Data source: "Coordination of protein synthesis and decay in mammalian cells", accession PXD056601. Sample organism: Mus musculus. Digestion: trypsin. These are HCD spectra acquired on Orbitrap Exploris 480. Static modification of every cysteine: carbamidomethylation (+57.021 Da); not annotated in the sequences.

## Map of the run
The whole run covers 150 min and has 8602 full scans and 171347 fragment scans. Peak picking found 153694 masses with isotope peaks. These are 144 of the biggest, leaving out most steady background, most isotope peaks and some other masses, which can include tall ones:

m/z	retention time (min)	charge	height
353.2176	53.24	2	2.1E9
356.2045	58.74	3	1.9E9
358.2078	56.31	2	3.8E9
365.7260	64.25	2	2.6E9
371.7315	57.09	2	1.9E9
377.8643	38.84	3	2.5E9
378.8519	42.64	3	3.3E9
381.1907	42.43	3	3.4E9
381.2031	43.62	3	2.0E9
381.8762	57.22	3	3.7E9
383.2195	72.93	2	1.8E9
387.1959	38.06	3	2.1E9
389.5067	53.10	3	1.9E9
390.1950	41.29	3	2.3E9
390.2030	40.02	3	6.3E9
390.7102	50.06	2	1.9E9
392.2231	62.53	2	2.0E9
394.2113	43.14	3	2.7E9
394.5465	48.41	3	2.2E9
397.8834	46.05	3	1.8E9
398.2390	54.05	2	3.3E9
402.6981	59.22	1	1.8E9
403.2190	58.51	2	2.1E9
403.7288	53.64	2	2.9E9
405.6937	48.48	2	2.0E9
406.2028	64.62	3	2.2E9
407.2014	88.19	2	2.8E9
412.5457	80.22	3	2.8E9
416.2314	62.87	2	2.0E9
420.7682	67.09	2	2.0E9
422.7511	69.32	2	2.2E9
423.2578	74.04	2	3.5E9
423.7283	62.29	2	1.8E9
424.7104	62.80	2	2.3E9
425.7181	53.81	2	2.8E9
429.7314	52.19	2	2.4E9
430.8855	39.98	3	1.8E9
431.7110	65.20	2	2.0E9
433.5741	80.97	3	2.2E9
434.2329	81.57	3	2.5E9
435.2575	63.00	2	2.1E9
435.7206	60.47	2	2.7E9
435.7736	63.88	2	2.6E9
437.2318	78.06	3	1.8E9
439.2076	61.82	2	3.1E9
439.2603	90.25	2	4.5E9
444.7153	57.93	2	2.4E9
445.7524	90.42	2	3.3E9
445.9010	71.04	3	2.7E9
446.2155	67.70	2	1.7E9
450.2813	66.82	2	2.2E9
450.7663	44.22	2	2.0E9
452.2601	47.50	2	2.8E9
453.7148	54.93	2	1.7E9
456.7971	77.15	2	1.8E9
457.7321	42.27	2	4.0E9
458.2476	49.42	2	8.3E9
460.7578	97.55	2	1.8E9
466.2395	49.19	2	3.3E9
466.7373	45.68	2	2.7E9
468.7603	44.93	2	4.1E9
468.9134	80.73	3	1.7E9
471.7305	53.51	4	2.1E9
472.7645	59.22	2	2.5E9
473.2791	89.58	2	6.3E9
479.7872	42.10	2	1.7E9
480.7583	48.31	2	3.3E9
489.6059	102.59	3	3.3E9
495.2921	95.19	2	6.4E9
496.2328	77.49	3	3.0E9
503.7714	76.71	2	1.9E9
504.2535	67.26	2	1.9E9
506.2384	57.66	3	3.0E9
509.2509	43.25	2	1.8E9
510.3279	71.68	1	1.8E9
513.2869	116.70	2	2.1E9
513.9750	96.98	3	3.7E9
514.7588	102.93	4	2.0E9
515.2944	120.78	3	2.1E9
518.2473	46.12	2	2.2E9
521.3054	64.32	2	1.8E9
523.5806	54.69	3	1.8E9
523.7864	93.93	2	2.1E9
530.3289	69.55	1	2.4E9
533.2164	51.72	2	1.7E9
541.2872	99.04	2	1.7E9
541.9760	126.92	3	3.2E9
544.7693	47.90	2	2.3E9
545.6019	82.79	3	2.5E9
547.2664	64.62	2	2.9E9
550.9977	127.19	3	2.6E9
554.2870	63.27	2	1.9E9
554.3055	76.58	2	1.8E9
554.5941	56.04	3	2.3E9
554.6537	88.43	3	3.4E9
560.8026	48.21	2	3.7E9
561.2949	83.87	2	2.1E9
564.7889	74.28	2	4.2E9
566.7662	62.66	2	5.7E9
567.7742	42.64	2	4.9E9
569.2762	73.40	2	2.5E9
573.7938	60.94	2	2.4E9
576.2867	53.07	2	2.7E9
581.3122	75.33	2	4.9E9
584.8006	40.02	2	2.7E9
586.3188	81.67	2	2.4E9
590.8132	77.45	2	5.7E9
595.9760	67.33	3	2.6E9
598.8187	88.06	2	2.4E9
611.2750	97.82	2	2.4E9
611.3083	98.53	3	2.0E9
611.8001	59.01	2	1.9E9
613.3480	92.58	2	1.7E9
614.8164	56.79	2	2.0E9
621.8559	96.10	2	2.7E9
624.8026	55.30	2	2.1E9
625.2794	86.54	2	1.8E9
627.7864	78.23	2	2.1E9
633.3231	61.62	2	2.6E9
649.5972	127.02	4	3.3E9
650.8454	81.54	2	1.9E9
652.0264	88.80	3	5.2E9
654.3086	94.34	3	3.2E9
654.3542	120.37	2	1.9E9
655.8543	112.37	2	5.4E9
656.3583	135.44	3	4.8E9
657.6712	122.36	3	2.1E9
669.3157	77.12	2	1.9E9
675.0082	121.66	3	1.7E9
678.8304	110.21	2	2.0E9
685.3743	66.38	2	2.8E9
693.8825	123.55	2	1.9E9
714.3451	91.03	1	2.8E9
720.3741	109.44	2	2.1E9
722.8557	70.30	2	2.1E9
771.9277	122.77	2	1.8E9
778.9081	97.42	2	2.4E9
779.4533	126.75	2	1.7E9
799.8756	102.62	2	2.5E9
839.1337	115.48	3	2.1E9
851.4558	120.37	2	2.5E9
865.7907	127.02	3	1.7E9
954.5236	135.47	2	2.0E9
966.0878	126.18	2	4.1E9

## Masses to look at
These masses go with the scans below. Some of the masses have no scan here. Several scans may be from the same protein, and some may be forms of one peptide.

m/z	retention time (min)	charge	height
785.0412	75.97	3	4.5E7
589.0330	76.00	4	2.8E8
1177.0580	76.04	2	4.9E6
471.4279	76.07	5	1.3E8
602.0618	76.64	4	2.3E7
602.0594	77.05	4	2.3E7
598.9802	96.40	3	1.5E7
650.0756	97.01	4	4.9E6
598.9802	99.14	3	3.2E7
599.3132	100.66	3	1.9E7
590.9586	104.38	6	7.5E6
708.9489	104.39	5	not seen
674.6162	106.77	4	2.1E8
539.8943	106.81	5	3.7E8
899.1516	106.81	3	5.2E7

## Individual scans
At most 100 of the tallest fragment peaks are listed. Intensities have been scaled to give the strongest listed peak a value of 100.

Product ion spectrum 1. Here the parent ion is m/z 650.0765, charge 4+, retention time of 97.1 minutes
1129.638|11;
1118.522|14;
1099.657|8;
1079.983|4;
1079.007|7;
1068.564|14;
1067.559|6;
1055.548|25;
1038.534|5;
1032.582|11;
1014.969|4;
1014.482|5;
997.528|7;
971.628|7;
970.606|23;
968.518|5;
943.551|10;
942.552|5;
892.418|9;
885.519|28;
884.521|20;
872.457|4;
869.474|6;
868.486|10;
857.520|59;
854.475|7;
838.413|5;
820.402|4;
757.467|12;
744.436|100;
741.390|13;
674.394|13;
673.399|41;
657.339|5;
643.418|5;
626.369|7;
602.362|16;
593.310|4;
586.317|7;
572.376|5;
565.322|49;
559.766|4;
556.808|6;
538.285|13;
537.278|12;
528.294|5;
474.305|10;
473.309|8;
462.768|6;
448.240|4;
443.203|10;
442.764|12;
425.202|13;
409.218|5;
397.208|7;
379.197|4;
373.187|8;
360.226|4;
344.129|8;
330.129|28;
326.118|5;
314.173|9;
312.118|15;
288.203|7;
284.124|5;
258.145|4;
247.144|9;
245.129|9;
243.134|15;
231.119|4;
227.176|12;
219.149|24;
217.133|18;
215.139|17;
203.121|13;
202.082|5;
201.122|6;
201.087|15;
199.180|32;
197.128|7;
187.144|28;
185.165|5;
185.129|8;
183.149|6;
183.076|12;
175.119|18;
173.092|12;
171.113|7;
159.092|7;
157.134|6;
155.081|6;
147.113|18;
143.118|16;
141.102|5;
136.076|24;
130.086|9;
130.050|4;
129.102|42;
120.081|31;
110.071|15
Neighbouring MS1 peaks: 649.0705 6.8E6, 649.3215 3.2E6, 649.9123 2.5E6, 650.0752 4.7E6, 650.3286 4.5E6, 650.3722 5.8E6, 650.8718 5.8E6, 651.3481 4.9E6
Marked peaks: y1-18 (129.102) | a2 (199.180) | imm Y (136.076) | y1 (147.113) | y10 (1118.522) | b2 (227.176) | y1-17 (130.086) | y8 (892.418) | y18^2 (1079.007) | y17^2 (1014.482) | y2-18 (258.145) | y4 (448.240) | y10^2 (559.766)
Best candidate: LITLEEEMTKYKPESDELTAEK
Conf.: 90%
From: Protein disulfide-isomerase (P4hb, P09103)

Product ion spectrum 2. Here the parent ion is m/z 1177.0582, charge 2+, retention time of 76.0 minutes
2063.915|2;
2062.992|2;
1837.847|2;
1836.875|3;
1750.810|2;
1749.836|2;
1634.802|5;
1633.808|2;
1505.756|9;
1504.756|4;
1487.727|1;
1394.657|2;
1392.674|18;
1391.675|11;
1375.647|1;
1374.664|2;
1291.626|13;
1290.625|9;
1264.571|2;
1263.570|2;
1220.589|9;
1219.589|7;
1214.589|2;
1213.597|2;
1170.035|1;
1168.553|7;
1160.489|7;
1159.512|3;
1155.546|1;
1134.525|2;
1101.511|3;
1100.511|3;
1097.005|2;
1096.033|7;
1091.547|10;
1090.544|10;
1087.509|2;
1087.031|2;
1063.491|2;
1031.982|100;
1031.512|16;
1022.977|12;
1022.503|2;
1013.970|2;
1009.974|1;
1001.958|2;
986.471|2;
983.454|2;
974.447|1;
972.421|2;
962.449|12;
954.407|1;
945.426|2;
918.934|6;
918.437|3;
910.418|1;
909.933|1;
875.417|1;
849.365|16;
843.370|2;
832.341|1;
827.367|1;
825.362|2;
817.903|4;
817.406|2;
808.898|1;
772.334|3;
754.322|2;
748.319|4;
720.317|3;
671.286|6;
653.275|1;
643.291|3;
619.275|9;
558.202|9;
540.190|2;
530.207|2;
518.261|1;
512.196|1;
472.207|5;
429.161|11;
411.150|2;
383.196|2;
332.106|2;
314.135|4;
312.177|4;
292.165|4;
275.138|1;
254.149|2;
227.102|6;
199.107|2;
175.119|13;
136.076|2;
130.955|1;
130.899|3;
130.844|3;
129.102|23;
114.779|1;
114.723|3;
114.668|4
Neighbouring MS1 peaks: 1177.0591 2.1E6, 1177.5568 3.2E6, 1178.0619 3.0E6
Marked peaks: b12 iso1 (1392.674) | b7 (849.365) | y10 iso1 (1291.626) | y1 (175.119) | b8 (962.449) | y17-17^2 (1022.977) | int. PESD (429.161) | b12 (1391.675) | y8 iso1 (1091.547) | y8 (1090.544) | y9 iso1 (1220.589) | y4 (619.275) | y10 (1290.625) | int. PESDE (558.202) | parent-17^2 (1168.553) | y9 (1219.589) | int. PESDEL (671.286) | y3 (472.207) | y5 (748.319) | b13 (1504.756) | b2 (292.165) | int. PES (314.135) | y2 (312.177) | b6 (720.317) | y15^2 (918.437) | b11 iso1 (1264.571) | imm Y (136.076) | y13 (1633.808) | b9 (1063.491) | b8-17 (945.426) | int. ESD (332.106) | b11 (1263.570) | b10 (1134.525) | y13^2 (817.406) | b13-17 (1487.727) | b2-17 (275.138) | b7-17 (832.341) | y16-17^2 (974.447) | y13-17^2 (808.898) | b4 (518.261)
Best candidate: YKPESDELTAEKITEFCHR
Conf.: 99%
From: Protein disulfide-isomerase (P4hb, P09103)

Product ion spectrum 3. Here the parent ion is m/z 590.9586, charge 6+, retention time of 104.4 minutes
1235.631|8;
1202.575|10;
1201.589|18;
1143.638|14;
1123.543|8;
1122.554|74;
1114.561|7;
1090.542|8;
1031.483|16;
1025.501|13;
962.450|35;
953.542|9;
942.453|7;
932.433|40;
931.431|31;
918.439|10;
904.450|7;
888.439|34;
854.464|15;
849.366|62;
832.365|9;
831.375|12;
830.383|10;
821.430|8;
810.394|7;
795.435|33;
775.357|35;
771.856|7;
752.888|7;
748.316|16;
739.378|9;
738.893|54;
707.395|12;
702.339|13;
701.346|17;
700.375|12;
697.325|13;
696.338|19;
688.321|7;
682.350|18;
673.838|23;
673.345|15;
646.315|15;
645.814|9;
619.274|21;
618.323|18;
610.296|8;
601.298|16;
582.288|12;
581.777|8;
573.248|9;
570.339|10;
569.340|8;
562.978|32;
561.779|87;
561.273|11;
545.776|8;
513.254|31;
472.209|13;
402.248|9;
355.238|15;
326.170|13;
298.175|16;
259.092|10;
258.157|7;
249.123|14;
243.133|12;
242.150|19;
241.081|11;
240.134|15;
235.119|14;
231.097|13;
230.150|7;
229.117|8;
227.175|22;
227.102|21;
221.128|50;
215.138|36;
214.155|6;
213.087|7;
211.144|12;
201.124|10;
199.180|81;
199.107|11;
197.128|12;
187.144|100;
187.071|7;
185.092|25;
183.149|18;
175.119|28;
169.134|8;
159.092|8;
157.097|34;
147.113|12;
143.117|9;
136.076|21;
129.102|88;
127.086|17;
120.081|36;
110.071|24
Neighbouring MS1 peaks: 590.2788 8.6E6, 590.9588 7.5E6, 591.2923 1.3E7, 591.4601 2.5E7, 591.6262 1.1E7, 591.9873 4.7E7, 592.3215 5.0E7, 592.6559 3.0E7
Relative to scan 1, the neutral mass is about 943.43 Da heavier. Recurring here: that scan's b2. Shifted by that mass, divided by the ion's charge: that scan's y1 to 1090.542 (y8 here), y10^2 to 1031.483 (y17^2 here).
Marked peaks: a2 (199.180) | y6 (849.366) | imm F (120.081) | y7 (962.450) | b15-17^2 (888.439) | y1 (175.119) | imm H (110.071) | b2 (227.175) | imm Y (136.076) | y4 (619.274) | y11^2 (696.338) | y9-18 (1201.589) | y5 (748.316) | y9-18^2 (601.298) | y17^2 (1031.483) | y3 (472.209) | y15^2 (918.439) | y10^2 (645.814) | y8^2 (545.776) | y8 (1090.542) | y9^2 (610.296) | y12^2 (752.888)
Best candidate: LITLEEEMTKYKPESDELTAEKITEFCHR
Conf.: 99%
From: Protein disulfide-isomerase (P4hb, P09103)

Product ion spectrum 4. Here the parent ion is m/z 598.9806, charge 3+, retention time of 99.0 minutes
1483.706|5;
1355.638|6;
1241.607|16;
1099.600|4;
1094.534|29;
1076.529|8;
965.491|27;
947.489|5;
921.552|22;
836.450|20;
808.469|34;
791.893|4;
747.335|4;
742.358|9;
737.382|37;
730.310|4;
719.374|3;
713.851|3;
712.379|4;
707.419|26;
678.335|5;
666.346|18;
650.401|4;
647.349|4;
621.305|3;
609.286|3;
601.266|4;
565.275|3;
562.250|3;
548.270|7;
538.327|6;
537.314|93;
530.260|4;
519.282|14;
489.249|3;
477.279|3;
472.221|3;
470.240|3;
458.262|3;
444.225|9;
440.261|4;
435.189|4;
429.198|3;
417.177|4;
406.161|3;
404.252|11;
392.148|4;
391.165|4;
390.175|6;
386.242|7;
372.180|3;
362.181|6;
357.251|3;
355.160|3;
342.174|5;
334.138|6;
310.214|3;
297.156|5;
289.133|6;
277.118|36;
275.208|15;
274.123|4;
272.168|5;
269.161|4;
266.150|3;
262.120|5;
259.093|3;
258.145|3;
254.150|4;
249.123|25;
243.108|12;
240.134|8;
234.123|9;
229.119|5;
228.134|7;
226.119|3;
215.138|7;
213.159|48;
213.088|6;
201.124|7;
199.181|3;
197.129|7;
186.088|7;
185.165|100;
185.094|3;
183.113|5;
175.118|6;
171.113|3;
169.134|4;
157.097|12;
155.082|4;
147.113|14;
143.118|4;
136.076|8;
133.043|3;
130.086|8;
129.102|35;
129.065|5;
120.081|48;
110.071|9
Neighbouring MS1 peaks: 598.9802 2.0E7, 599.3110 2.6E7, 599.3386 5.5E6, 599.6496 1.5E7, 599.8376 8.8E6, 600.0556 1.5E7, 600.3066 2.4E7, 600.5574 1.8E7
Marked peaks: a2 (185.165) | imm F (120.081) | b2 (213.159) | y6 (737.382) | int. FE (277.118) | y1-18 (129.102) | y9 (1094.534) | y8 (965.491) | int. FE-28 (249.123) | y7 (836.450) | y5 (666.346) | y10 (1241.607) | y2 (275.208) | y4 (519.282) | y1 (147.113) | int. VG (157.097) | int. GAN (243.108) | y3 (404.252) | int. NF-28 (234.123) | y13^2 (742.358) | int. EK-18 (240.134) | y1-17 (130.086) | y9-18 (1076.529) | y3-18 (386.242) | int. EV-28 (201.124) | int. VGA (228.134) | int. AN (186.088) | int. GANF (390.175) | int. AFD (334.138) | y11 (1355.638) | y8-18 (947.489) | int. GA (129.065) | int. VGAN (342.174) | y13 (1483.706) | y11^2 (678.335) | int. NF (262.120) | int. EV (229.119) | int. VA-28 (143.118) | y14^2 (791.893) | int. FDE (392.148) | y10^2 (621.305) | y6-18 (719.374) | int. EE (259.093) | y12^2 (713.851) | int. VA (171.113) | int. FEE (406.161) | int. EEVA (429.198) | int. EK (258.145)
Best candidate: VLVGANFEEVAFDEKK
Conf.: 99%
From: Protein disulfide-isomerase (P4hb, P09103)

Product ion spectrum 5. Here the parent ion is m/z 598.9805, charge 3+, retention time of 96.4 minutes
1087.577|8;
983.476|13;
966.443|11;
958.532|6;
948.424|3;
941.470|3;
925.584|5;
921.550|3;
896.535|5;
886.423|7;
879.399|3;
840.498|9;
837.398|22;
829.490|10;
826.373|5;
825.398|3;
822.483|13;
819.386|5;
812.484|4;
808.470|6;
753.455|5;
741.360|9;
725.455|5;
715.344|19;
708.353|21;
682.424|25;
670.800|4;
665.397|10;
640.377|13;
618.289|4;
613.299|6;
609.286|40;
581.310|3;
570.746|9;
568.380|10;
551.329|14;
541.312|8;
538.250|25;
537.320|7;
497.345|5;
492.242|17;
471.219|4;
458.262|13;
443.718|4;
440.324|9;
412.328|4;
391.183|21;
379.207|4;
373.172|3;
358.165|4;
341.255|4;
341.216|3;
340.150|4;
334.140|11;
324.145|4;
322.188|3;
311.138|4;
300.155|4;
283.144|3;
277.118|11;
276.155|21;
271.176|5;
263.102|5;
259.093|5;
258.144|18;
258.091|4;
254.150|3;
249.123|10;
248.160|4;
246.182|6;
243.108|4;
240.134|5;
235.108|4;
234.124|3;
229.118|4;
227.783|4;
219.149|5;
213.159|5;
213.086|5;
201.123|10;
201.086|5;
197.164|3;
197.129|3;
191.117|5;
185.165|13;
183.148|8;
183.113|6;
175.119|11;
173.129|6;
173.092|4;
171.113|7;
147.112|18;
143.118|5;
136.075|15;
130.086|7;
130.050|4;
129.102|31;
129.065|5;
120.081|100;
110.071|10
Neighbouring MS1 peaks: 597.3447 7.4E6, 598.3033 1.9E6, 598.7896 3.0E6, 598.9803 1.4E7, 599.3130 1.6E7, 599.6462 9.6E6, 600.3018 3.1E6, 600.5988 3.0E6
Marked peaks: imm F (120.081) | y5 (609.286) | y1-18 (129.102) | b7 (682.424) | y4 (538.250) | y7 (837.398) | y2 (276.155) | y3 (391.183) | y6 (708.353) | y2-18 (258.144) | y1 (147.112) | int. VL-28 (185.165) | y8 (966.443) | int. FE (277.118) | int. AFD (334.140) | int. FE-28 (249.123) | b6 (568.380) | int. EV-28 (201.123) | b8 (829.490) | b7-17 (665.397) | b4 (440.324) | b10 (1087.577) | int. VA (171.113) | y1-17 (130.086) | b9 (958.532) | int. GA (129.065) | y7-18 (819.386) | int. VL (213.159) | int. EE (259.093) | int. FD (263.102) | int. VA-28 (143.118) | b5 (497.345) | int. EV (229.118) | b3 (341.255) | int. GAN (243.108) | a4 (412.328) | int. FD-28 (235.108) | int. EVA (300.155) | y8-18 (948.424) | y3-18 (373.172) | int. LVGA (341.216) | y15-17^2 (825.398)
Best candidate: KVLVGANFEEVAFDEK
Conf.: 99%
From: Protein disulfide-isomerase (P4hb, P09103)

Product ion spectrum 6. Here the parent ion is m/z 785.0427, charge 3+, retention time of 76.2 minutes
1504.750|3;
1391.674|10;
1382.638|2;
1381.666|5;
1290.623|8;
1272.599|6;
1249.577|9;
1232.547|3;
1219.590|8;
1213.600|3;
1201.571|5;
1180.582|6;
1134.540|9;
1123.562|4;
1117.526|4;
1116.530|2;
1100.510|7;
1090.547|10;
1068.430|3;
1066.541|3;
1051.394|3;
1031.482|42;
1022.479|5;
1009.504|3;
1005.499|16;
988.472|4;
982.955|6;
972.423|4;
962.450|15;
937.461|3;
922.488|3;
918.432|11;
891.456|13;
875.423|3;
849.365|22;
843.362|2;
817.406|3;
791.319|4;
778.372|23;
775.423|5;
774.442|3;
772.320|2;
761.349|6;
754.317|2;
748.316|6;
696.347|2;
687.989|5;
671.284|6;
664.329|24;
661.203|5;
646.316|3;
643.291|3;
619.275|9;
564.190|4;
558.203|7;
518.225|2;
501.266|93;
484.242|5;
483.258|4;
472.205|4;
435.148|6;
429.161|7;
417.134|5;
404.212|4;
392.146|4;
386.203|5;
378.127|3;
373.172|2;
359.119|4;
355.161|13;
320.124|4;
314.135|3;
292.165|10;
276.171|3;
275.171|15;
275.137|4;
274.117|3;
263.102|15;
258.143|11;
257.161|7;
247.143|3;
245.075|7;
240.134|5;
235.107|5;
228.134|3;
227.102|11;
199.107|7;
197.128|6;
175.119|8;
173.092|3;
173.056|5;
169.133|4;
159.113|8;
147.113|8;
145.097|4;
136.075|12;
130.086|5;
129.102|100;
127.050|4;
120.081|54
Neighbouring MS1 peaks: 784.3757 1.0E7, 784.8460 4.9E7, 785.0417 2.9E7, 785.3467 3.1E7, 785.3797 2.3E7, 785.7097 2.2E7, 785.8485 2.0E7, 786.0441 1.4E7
Same neutral mass as scan 2, at another charge and at about the same time. The peaks in common include scan 2's y3, y4, y5, y8, y9, y10, y13^2 and y15^2.
Marked peaks: imm F (120.081) | y17^2 (1031.482) | b7 (849.365) | b8 (962.450) | imm Y (136.075) | y15^2 (918.432) | b2 (292.165) | y8 (1090.547) | b12 (1391.674) | b10 (1134.540) | y4 (619.275) | y10 (1290.623) | y1 (175.119) | y9 (1219.590) | int. PESDE (558.203) | int. PESD (429.161) | y16^2 (982.955) | y10-18 (1272.599) | y5 (748.316) | int. PESDEL (671.284) | y17^3 (687.989) | y9-18 (1201.571) | y17-18^2 (1022.479) | b2-17 (275.137) | y3 (472.205) | y13^2 (817.406) | int. PES (314.135) | b13 (1504.750) | b12^2 (696.347) | b10-18 (1116.530)
Best candidate: YKPESDELTAEKITEFCHR
Conf.: 99%
From: Protein disulfide-isomerase (P4hb, P09103)

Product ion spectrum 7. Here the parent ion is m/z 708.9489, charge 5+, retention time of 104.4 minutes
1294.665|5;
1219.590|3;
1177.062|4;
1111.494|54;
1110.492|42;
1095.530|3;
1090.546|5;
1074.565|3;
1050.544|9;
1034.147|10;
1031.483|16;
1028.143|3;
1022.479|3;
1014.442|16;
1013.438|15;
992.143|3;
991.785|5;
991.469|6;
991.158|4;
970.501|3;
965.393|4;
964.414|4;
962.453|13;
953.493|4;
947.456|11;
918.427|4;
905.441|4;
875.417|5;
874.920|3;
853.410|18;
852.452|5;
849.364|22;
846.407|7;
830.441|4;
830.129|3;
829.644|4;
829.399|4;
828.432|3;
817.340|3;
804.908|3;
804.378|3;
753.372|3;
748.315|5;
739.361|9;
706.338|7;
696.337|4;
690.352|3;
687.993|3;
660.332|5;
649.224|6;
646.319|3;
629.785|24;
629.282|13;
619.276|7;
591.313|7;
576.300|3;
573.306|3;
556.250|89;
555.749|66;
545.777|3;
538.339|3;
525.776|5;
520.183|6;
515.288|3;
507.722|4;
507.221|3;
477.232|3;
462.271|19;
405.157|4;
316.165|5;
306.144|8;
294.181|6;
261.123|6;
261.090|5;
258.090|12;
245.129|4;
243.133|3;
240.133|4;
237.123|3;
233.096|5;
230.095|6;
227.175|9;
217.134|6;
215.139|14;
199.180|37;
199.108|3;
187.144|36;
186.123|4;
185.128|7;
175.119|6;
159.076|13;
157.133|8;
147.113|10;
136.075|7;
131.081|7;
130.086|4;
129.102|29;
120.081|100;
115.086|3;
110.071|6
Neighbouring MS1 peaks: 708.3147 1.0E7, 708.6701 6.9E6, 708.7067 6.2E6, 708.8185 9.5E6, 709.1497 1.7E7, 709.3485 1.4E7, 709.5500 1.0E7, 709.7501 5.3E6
The same neutral mass as scan 3, in a different charge state and at about the same time. Shared peaks include that scan's y5, y6, y7, y8, y8^2, y11^2, y15^2 and y17^2.
Marked peaks: imm F (120.081) | a2 (199.180) | y6 (849.364) | y17^2 (1031.483) | y7 (962.453) | y25^3 (1034.147) | b2 (227.175) | imm Y (136.075) | y4 (619.276) | y1 (175.119) | imm H (110.071) | y5 (748.315) | y8 (1090.546) | y14^2 iso1 (875.417) | y15^2 (918.427) | y11^2 (696.337) | y19^2 (1177.062) | y18^2 (1095.530) | y17^3 (687.993) | y9 (1219.590) | y8^2 (545.777) | y14^2 (874.920) | b7 (828.432) | y17-18^2 (1022.479)
Best candidate: LITLEEEMTKYKPESDELTAEKITEFCHR
Conf.: 99%
From: Protein disulfide-isomerase (P4hb, P09103)
Likely also present: SAFPCFDEPAFK (2+), giving y1 (147.113) | b2 (159.076) | y2 (294.181) | b3 (306.144) | y4 (462.271) | y5 (591.313) | y6 (706.338) | y7 (853.410) | y8 (1013.438) | y9 (1110.492)

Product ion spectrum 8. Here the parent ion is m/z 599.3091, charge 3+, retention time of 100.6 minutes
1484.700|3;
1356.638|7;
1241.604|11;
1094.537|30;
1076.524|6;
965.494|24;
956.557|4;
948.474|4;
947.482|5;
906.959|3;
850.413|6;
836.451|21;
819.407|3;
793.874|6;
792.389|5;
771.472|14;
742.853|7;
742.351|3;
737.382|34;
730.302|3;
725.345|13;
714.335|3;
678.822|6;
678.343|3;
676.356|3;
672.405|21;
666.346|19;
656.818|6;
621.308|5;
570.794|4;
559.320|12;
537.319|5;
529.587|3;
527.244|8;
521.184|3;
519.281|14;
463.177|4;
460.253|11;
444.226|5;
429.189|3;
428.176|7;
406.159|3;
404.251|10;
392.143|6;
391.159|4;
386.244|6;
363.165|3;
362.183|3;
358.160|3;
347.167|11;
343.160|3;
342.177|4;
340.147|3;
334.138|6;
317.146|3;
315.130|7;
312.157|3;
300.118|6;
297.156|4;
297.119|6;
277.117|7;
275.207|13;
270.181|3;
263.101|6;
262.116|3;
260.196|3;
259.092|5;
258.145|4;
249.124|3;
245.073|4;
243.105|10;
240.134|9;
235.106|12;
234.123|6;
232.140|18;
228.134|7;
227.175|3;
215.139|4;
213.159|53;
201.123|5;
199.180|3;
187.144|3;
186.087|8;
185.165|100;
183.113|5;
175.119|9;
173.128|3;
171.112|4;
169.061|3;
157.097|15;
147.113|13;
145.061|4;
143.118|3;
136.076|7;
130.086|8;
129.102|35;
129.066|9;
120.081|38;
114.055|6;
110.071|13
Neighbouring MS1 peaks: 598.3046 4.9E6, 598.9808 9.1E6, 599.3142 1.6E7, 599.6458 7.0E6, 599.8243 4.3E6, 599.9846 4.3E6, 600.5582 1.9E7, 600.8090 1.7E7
Against scan 4, this peptide measures about 0.99 Da heavier. Recurring here: that scan's y4, y5, y6, y7, y8, y9, y10 and y10^2. Shifted by that mass, divided by the ion's charge: that scan's y11 to 1356.638, y11^2 to 678.822, y12^2 to 714.335, y13 to 1484.700, y13^2 to 742.853.
Marked peaks: a2 (185.165) | b2 (213.159) | imm F (120.081) | y1-18 (129.102) | y6 (737.382) | y9 (1094.537) | y8 (965.494) | y7 (836.451) | y5 (666.346) | int. VG (157.097) | y4 (519.281) | y2 (275.207) | y1 (147.113) | int. N[+0.9840]F-28 (235.106) | y10 (1241.604) | y3 (404.251) | int. GA (129.066) | int. EK-18 (240.134) | y1-17 (130.086) | y13^2 (742.853) | int. FE (277.117) | y11 (1356.638) | int. VGA (228.134) | y9-18 (1076.524) | y3-18 (386.244) | y11^2 (678.822) | int. N[+0.9840]F (263.101) | int. N[+0.9840]FE (392.143) | int. AN[+0.9840]F (334.138) | y10^2 (621.308) | y8-18 (947.482) | int. EE (259.092) | y14^2 (792.389) | int. VA (171.112) | int. EK (258.145) | y8-17 (948.474) | int. GAN[+0.9840]F (391.159) | int. EEV (358.160) | int. FE-28 (249.124) | int. FEE (406.159) | int. VA-28 (143.118) | int. VGAN[+0.9840] (343.160) | int. LVG (270.181) | y13 (1484.700) | y12^2 (714.335)
Best candidate: VLVGAN[+0.9840]FEEVAFDEKK
Conf.: 99%
From: Protein disulfide-isomerase (P4hb, P09103)

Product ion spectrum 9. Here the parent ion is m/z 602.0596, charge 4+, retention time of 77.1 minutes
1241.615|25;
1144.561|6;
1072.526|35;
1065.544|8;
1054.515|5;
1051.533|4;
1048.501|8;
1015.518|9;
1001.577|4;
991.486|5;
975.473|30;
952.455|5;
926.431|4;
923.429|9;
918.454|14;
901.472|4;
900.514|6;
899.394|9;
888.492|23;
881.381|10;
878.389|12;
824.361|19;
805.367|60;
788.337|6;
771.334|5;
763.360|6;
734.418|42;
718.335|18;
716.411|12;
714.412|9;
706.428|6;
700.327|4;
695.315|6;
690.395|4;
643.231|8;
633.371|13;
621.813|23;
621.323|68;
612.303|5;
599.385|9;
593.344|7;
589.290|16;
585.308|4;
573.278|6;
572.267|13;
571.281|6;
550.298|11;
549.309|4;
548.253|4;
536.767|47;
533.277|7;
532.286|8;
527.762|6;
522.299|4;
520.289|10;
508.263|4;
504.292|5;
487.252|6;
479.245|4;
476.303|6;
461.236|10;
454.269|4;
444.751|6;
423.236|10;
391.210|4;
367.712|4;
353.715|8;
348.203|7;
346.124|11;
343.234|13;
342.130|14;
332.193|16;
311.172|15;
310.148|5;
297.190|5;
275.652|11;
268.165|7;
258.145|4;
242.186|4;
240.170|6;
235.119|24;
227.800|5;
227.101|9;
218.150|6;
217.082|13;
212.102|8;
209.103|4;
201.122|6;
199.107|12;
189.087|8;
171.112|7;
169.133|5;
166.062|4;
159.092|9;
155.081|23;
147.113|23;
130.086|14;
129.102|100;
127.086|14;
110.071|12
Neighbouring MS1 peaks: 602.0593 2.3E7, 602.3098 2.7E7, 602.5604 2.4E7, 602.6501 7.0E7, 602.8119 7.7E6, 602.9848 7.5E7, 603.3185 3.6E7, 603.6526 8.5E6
Marked peaks: y1-18 (129.102) | y10 (1241.615) | y1 (147.113) | int. PED (342.130) | y1-17 (130.086) | y3 (343.234) | imm H (110.071) | int. SQ[+0.9840]E (346.124) | y8 (1015.518) | imm W (159.092) | y6 (714.412) | y5 (599.385) | b9 (1065.544) | b9-17 (1048.501) | int. PEDWD (643.231) | b9^2 (533.277) | int. PHL (348.203) | y9 (1144.561) | b4 (476.303) | int. PHLMSQ[+0.9840] (695.315) | int. PEDWDK (771.334) | y10-18^2 (612.303) | int. PHLM (479.245) | b2 (242.186) | y4-17 (454.269) | y8^2 (508.263)
Best candidate: IKPHLMSQ[+0.9840]EVPEDWDKQPVK
Conf.: 85%
From: Protein disulfide-isomerase (P4hb, P09103)

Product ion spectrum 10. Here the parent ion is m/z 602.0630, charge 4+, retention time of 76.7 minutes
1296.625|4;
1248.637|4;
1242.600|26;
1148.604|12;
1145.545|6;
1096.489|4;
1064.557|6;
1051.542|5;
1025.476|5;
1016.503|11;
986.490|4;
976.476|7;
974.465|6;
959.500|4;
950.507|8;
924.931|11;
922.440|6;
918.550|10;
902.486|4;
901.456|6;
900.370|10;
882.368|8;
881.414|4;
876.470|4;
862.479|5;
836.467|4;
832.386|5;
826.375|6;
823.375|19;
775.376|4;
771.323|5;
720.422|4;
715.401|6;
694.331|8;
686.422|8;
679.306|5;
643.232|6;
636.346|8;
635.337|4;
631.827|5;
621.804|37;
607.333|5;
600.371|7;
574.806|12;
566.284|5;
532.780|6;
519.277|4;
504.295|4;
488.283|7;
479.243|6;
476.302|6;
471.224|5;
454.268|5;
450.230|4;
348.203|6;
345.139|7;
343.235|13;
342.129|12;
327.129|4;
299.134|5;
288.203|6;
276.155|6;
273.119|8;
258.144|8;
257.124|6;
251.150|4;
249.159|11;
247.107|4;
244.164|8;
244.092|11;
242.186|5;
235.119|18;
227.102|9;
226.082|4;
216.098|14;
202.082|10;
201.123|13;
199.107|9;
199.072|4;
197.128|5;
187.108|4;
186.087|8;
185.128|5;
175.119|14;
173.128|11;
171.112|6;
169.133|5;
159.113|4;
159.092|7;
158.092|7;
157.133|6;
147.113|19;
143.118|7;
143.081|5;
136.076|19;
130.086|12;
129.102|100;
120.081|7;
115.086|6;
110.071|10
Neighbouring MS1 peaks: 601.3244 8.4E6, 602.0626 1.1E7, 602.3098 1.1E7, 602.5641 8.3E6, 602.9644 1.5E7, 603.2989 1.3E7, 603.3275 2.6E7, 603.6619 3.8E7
The same precursor as scan 9 and at about the same time. A modification may sit on another residue here, which would move the fragments between the two sites. Recurring here: scan 9's b2, b4, y1 and y3.
Marked peaks: y1-18 (129.102) | y10^2 (621.804) | y10 (1242.600) | y1 (147.113) | y3 (343.235) | int. PED (342.129) | y1-17 (130.086) | y8 (1016.503) | imm H (110.071) | int. PHLMSQ (694.331) | y5 (600.371) | imm W (159.092) | int. SQE (345.139) | y6 (715.401) | b4 (476.302) | y9 (1145.545) | b9 (1064.557) | int. PEDWD (643.232) | b9^2 (532.780) | int. PHL (348.203) | int. PHLM (479.243) | y4-18 (454.268) | b2 (242.186) | y17-17^2 (1025.476) | b6 (720.422) | int. SQE-18 (327.129)
Best candidate: IKPHLMSQEVPEDWDKQ[+0.9840]PVK
Conf.: 95%
From: Protein disulfide-isomerase (P4hb, P09103)

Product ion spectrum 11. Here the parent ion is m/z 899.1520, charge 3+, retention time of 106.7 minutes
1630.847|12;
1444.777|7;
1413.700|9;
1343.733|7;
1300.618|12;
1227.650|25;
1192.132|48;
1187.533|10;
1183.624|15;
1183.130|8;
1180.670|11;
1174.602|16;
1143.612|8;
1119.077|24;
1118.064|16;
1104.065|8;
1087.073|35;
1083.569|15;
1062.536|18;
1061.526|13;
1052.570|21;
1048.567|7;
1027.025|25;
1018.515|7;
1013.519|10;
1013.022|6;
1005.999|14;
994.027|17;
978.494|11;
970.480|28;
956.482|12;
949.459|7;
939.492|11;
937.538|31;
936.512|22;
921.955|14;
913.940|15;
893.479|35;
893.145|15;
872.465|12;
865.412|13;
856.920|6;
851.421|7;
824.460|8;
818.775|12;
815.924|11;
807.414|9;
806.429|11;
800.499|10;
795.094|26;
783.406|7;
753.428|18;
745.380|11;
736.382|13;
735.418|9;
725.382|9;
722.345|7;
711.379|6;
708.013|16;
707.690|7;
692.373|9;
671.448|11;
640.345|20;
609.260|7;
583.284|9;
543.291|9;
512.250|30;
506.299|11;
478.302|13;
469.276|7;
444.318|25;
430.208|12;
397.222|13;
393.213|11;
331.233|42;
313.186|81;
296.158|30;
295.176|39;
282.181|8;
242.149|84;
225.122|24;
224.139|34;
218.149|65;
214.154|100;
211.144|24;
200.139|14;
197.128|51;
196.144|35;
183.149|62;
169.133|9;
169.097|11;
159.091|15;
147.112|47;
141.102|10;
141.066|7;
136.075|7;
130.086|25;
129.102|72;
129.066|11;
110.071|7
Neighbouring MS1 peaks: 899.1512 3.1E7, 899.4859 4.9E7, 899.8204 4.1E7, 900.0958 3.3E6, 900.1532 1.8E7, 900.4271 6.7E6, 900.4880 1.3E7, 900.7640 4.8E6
Marked peaks: a2 (214.154) | b2 (242.149) | b3 (313.186) | y1-18 (129.102) | y2 (218.149) | int. PI-28 (183.149) | y20^2 (1192.132) | y1 (147.112) | y3 (331.233) | b3-18 (295.176) | y18^2 (1087.073) | parent-17^3 (893.479) | b2-18 (224.139) | y8 (937.538) | int. PIWD (512.250) | b3-17 (296.158) | y20^3 (795.094) | y4 (444.318) | y1-17 (130.086) | y21^2 (1227.650) | b2-17 (225.122) | int. PI (211.144) | y16^2 (936.512) | y9 (1052.570) | int. PIWDK (640.345) | int. PIWDKL (753.428) | y17^2 (994.027) | b19-17^2 (1118.064) | b20-17^2 (1174.602) | imm W (159.091) | parent-18^3 (893.145) | y20-17^2 (1183.624) | y2-18 (200.139) | int. PIW (397.222) | b18-17^2 (1061.526) | int. WDK (430.208) | y15^2 (872.465) | y21^3 (818.775) | y14 (1630.847) | int. AP (169.097) | b7-18 (806.429) | b4-17 (393.213) | b5-17 (506.299) | y10 (1180.670) | y6 (671.448) | y14^2 (815.924) | int. AP-28 (141.102) | int. IWDK (543.291) | b6-17 (692.373) | y19^2 (1143.612) | int. LAP (282.181) | y12 (1444.777) | imm H (110.071) | y8^2 (469.276) | y11 (1343.733) | imm Y (136.075)
Best candidate: QLAPIWDKLGETYKDHENIIIAK
Conf.: 99%
From: Protein disulfide-isomerase (P4hb, P09103)

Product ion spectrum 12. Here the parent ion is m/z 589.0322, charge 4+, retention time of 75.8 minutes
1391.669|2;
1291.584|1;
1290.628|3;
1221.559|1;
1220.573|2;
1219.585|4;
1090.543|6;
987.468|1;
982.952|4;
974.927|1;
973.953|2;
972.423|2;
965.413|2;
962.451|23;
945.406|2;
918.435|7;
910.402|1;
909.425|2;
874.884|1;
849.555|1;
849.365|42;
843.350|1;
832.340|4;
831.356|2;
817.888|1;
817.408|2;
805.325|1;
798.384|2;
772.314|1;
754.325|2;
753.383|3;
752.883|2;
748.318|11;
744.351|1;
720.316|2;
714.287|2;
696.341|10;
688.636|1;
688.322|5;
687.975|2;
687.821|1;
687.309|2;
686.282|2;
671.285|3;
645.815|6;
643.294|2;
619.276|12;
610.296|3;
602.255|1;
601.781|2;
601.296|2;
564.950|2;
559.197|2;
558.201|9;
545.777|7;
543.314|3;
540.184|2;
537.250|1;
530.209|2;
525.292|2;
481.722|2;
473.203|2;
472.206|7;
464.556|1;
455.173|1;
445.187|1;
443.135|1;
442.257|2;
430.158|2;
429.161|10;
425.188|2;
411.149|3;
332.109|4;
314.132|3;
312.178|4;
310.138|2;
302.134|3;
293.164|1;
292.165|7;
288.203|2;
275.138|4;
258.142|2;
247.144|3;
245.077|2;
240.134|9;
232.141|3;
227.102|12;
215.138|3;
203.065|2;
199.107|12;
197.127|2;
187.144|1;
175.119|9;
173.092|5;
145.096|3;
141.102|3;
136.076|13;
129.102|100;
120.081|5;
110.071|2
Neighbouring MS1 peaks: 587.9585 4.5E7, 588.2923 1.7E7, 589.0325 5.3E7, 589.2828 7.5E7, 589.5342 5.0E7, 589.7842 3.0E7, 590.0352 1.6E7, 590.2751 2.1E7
The same neutral mass as scan 2, in a different charge state and at about the same time. Shared peaks include scan 2's y3, y4, y5, y8, y9, y10, y13^2 and y15^2.
Marked peaks: b7 (849.365) | b8 (962.451) | imm Y (136.076) | int. PE-28 (199.107) | y4 (619.276) | int. PE (227.102) | y5 (748.318) | b12^2 (696.341) | int. PESD (429.161) | y1 (175.119) | int. PESDE (558.201) | y15^2 (918.435) | y3 (472.206) | y8^2 (545.777) | b2 (292.165) | y10^2 (645.815) | y8 (1090.543) | int. TA (173.092) | imm F (120.081) | y2 (312.178) | y16^2 (982.952) | b7-17 (832.340) | y9 (1219.585) | b2-17 (275.138) | int. ESD (332.109) | y9^2 (610.296) | y10 (1290.628) | int. TA-28 (145.096) | b13^2 iso1 (753.383) | int. PES (314.132) | int. LT (215.138) | int. PESDEL (671.285) | int. TAE (302.134) | b13^2 (752.883) | b7^2 (425.188) | b12 (1391.669) | y9-18^2 (601.296) | imm H (110.071) | int. DE (245.077) | y16-18^2 (973.953) | y13^2 (817.408) | b6 (720.316) | int. SD (203.065) | b7-18 (831.356) | y15-18^2 (909.425) | y4^2 (310.138) | int. LT-18 (197.127) | b8^2 (481.722) | y9-17^2 (601.781) | b8-17 (945.406) | int. LT-28 (187.144) | y4-17 (602.255) | b12^3 (464.556) | b12-17^2 (687.821)
Best candidate: YKPESDELTAEKITEFCHR
Conf.: 99%
From: Protein disulfide-isomerase (P4hb, P09103)

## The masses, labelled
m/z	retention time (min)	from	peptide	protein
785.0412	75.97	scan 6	YKPESDELTAEKITEFCHR	P4hb
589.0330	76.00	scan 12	YKPESDELTAEKITEFCHR	P4hb
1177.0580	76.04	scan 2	YKPESDELTAEKITEFCHR	P4hb
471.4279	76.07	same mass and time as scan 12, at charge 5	YKPESDELTAEKITEFCHR	P4hb
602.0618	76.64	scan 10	IKPHLMSQEVPEDWDKQ[+0.9840]PVK	P4hb
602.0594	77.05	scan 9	IKPHLMSQ[+0.9840]EVPEDWDKQPVK	P4hb
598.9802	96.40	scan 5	KVLVGANFEEVAFDEK	P4hb
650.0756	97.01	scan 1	LITLEEEMTKYKPESDELTAEK	P4hb
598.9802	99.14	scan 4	VLVGANFEEVAFDEKK	P4hb
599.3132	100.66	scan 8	VLVGAN[+0.9840]FEEVAFDEKK	P4hb
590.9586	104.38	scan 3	LITLEEEMTKYKPESDELTAEKITEFCHR	P4hb
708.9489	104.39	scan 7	LITLEEEMTKYKPESDELTAEKITEFCHR	P4hb
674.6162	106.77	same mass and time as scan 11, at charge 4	QLAPIWDKLGETYKDHENIIIAK	P4hb
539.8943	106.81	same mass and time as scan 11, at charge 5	QLAPIWDKLGETYKDHENIIIAK	P4hb
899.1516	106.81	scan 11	QLAPIWDKLGETYKDHENIIIAK	P4hb

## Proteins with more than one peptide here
- Scans 1, 2, 3, 4, 5, 6, 7, 8, 9, 10, 11 and 12: 7 peptides of Protein disulfide-isomerase (P4hb, P09103). These scans cover residues 319-347, 353-388 and 404-426 of its 509 residues.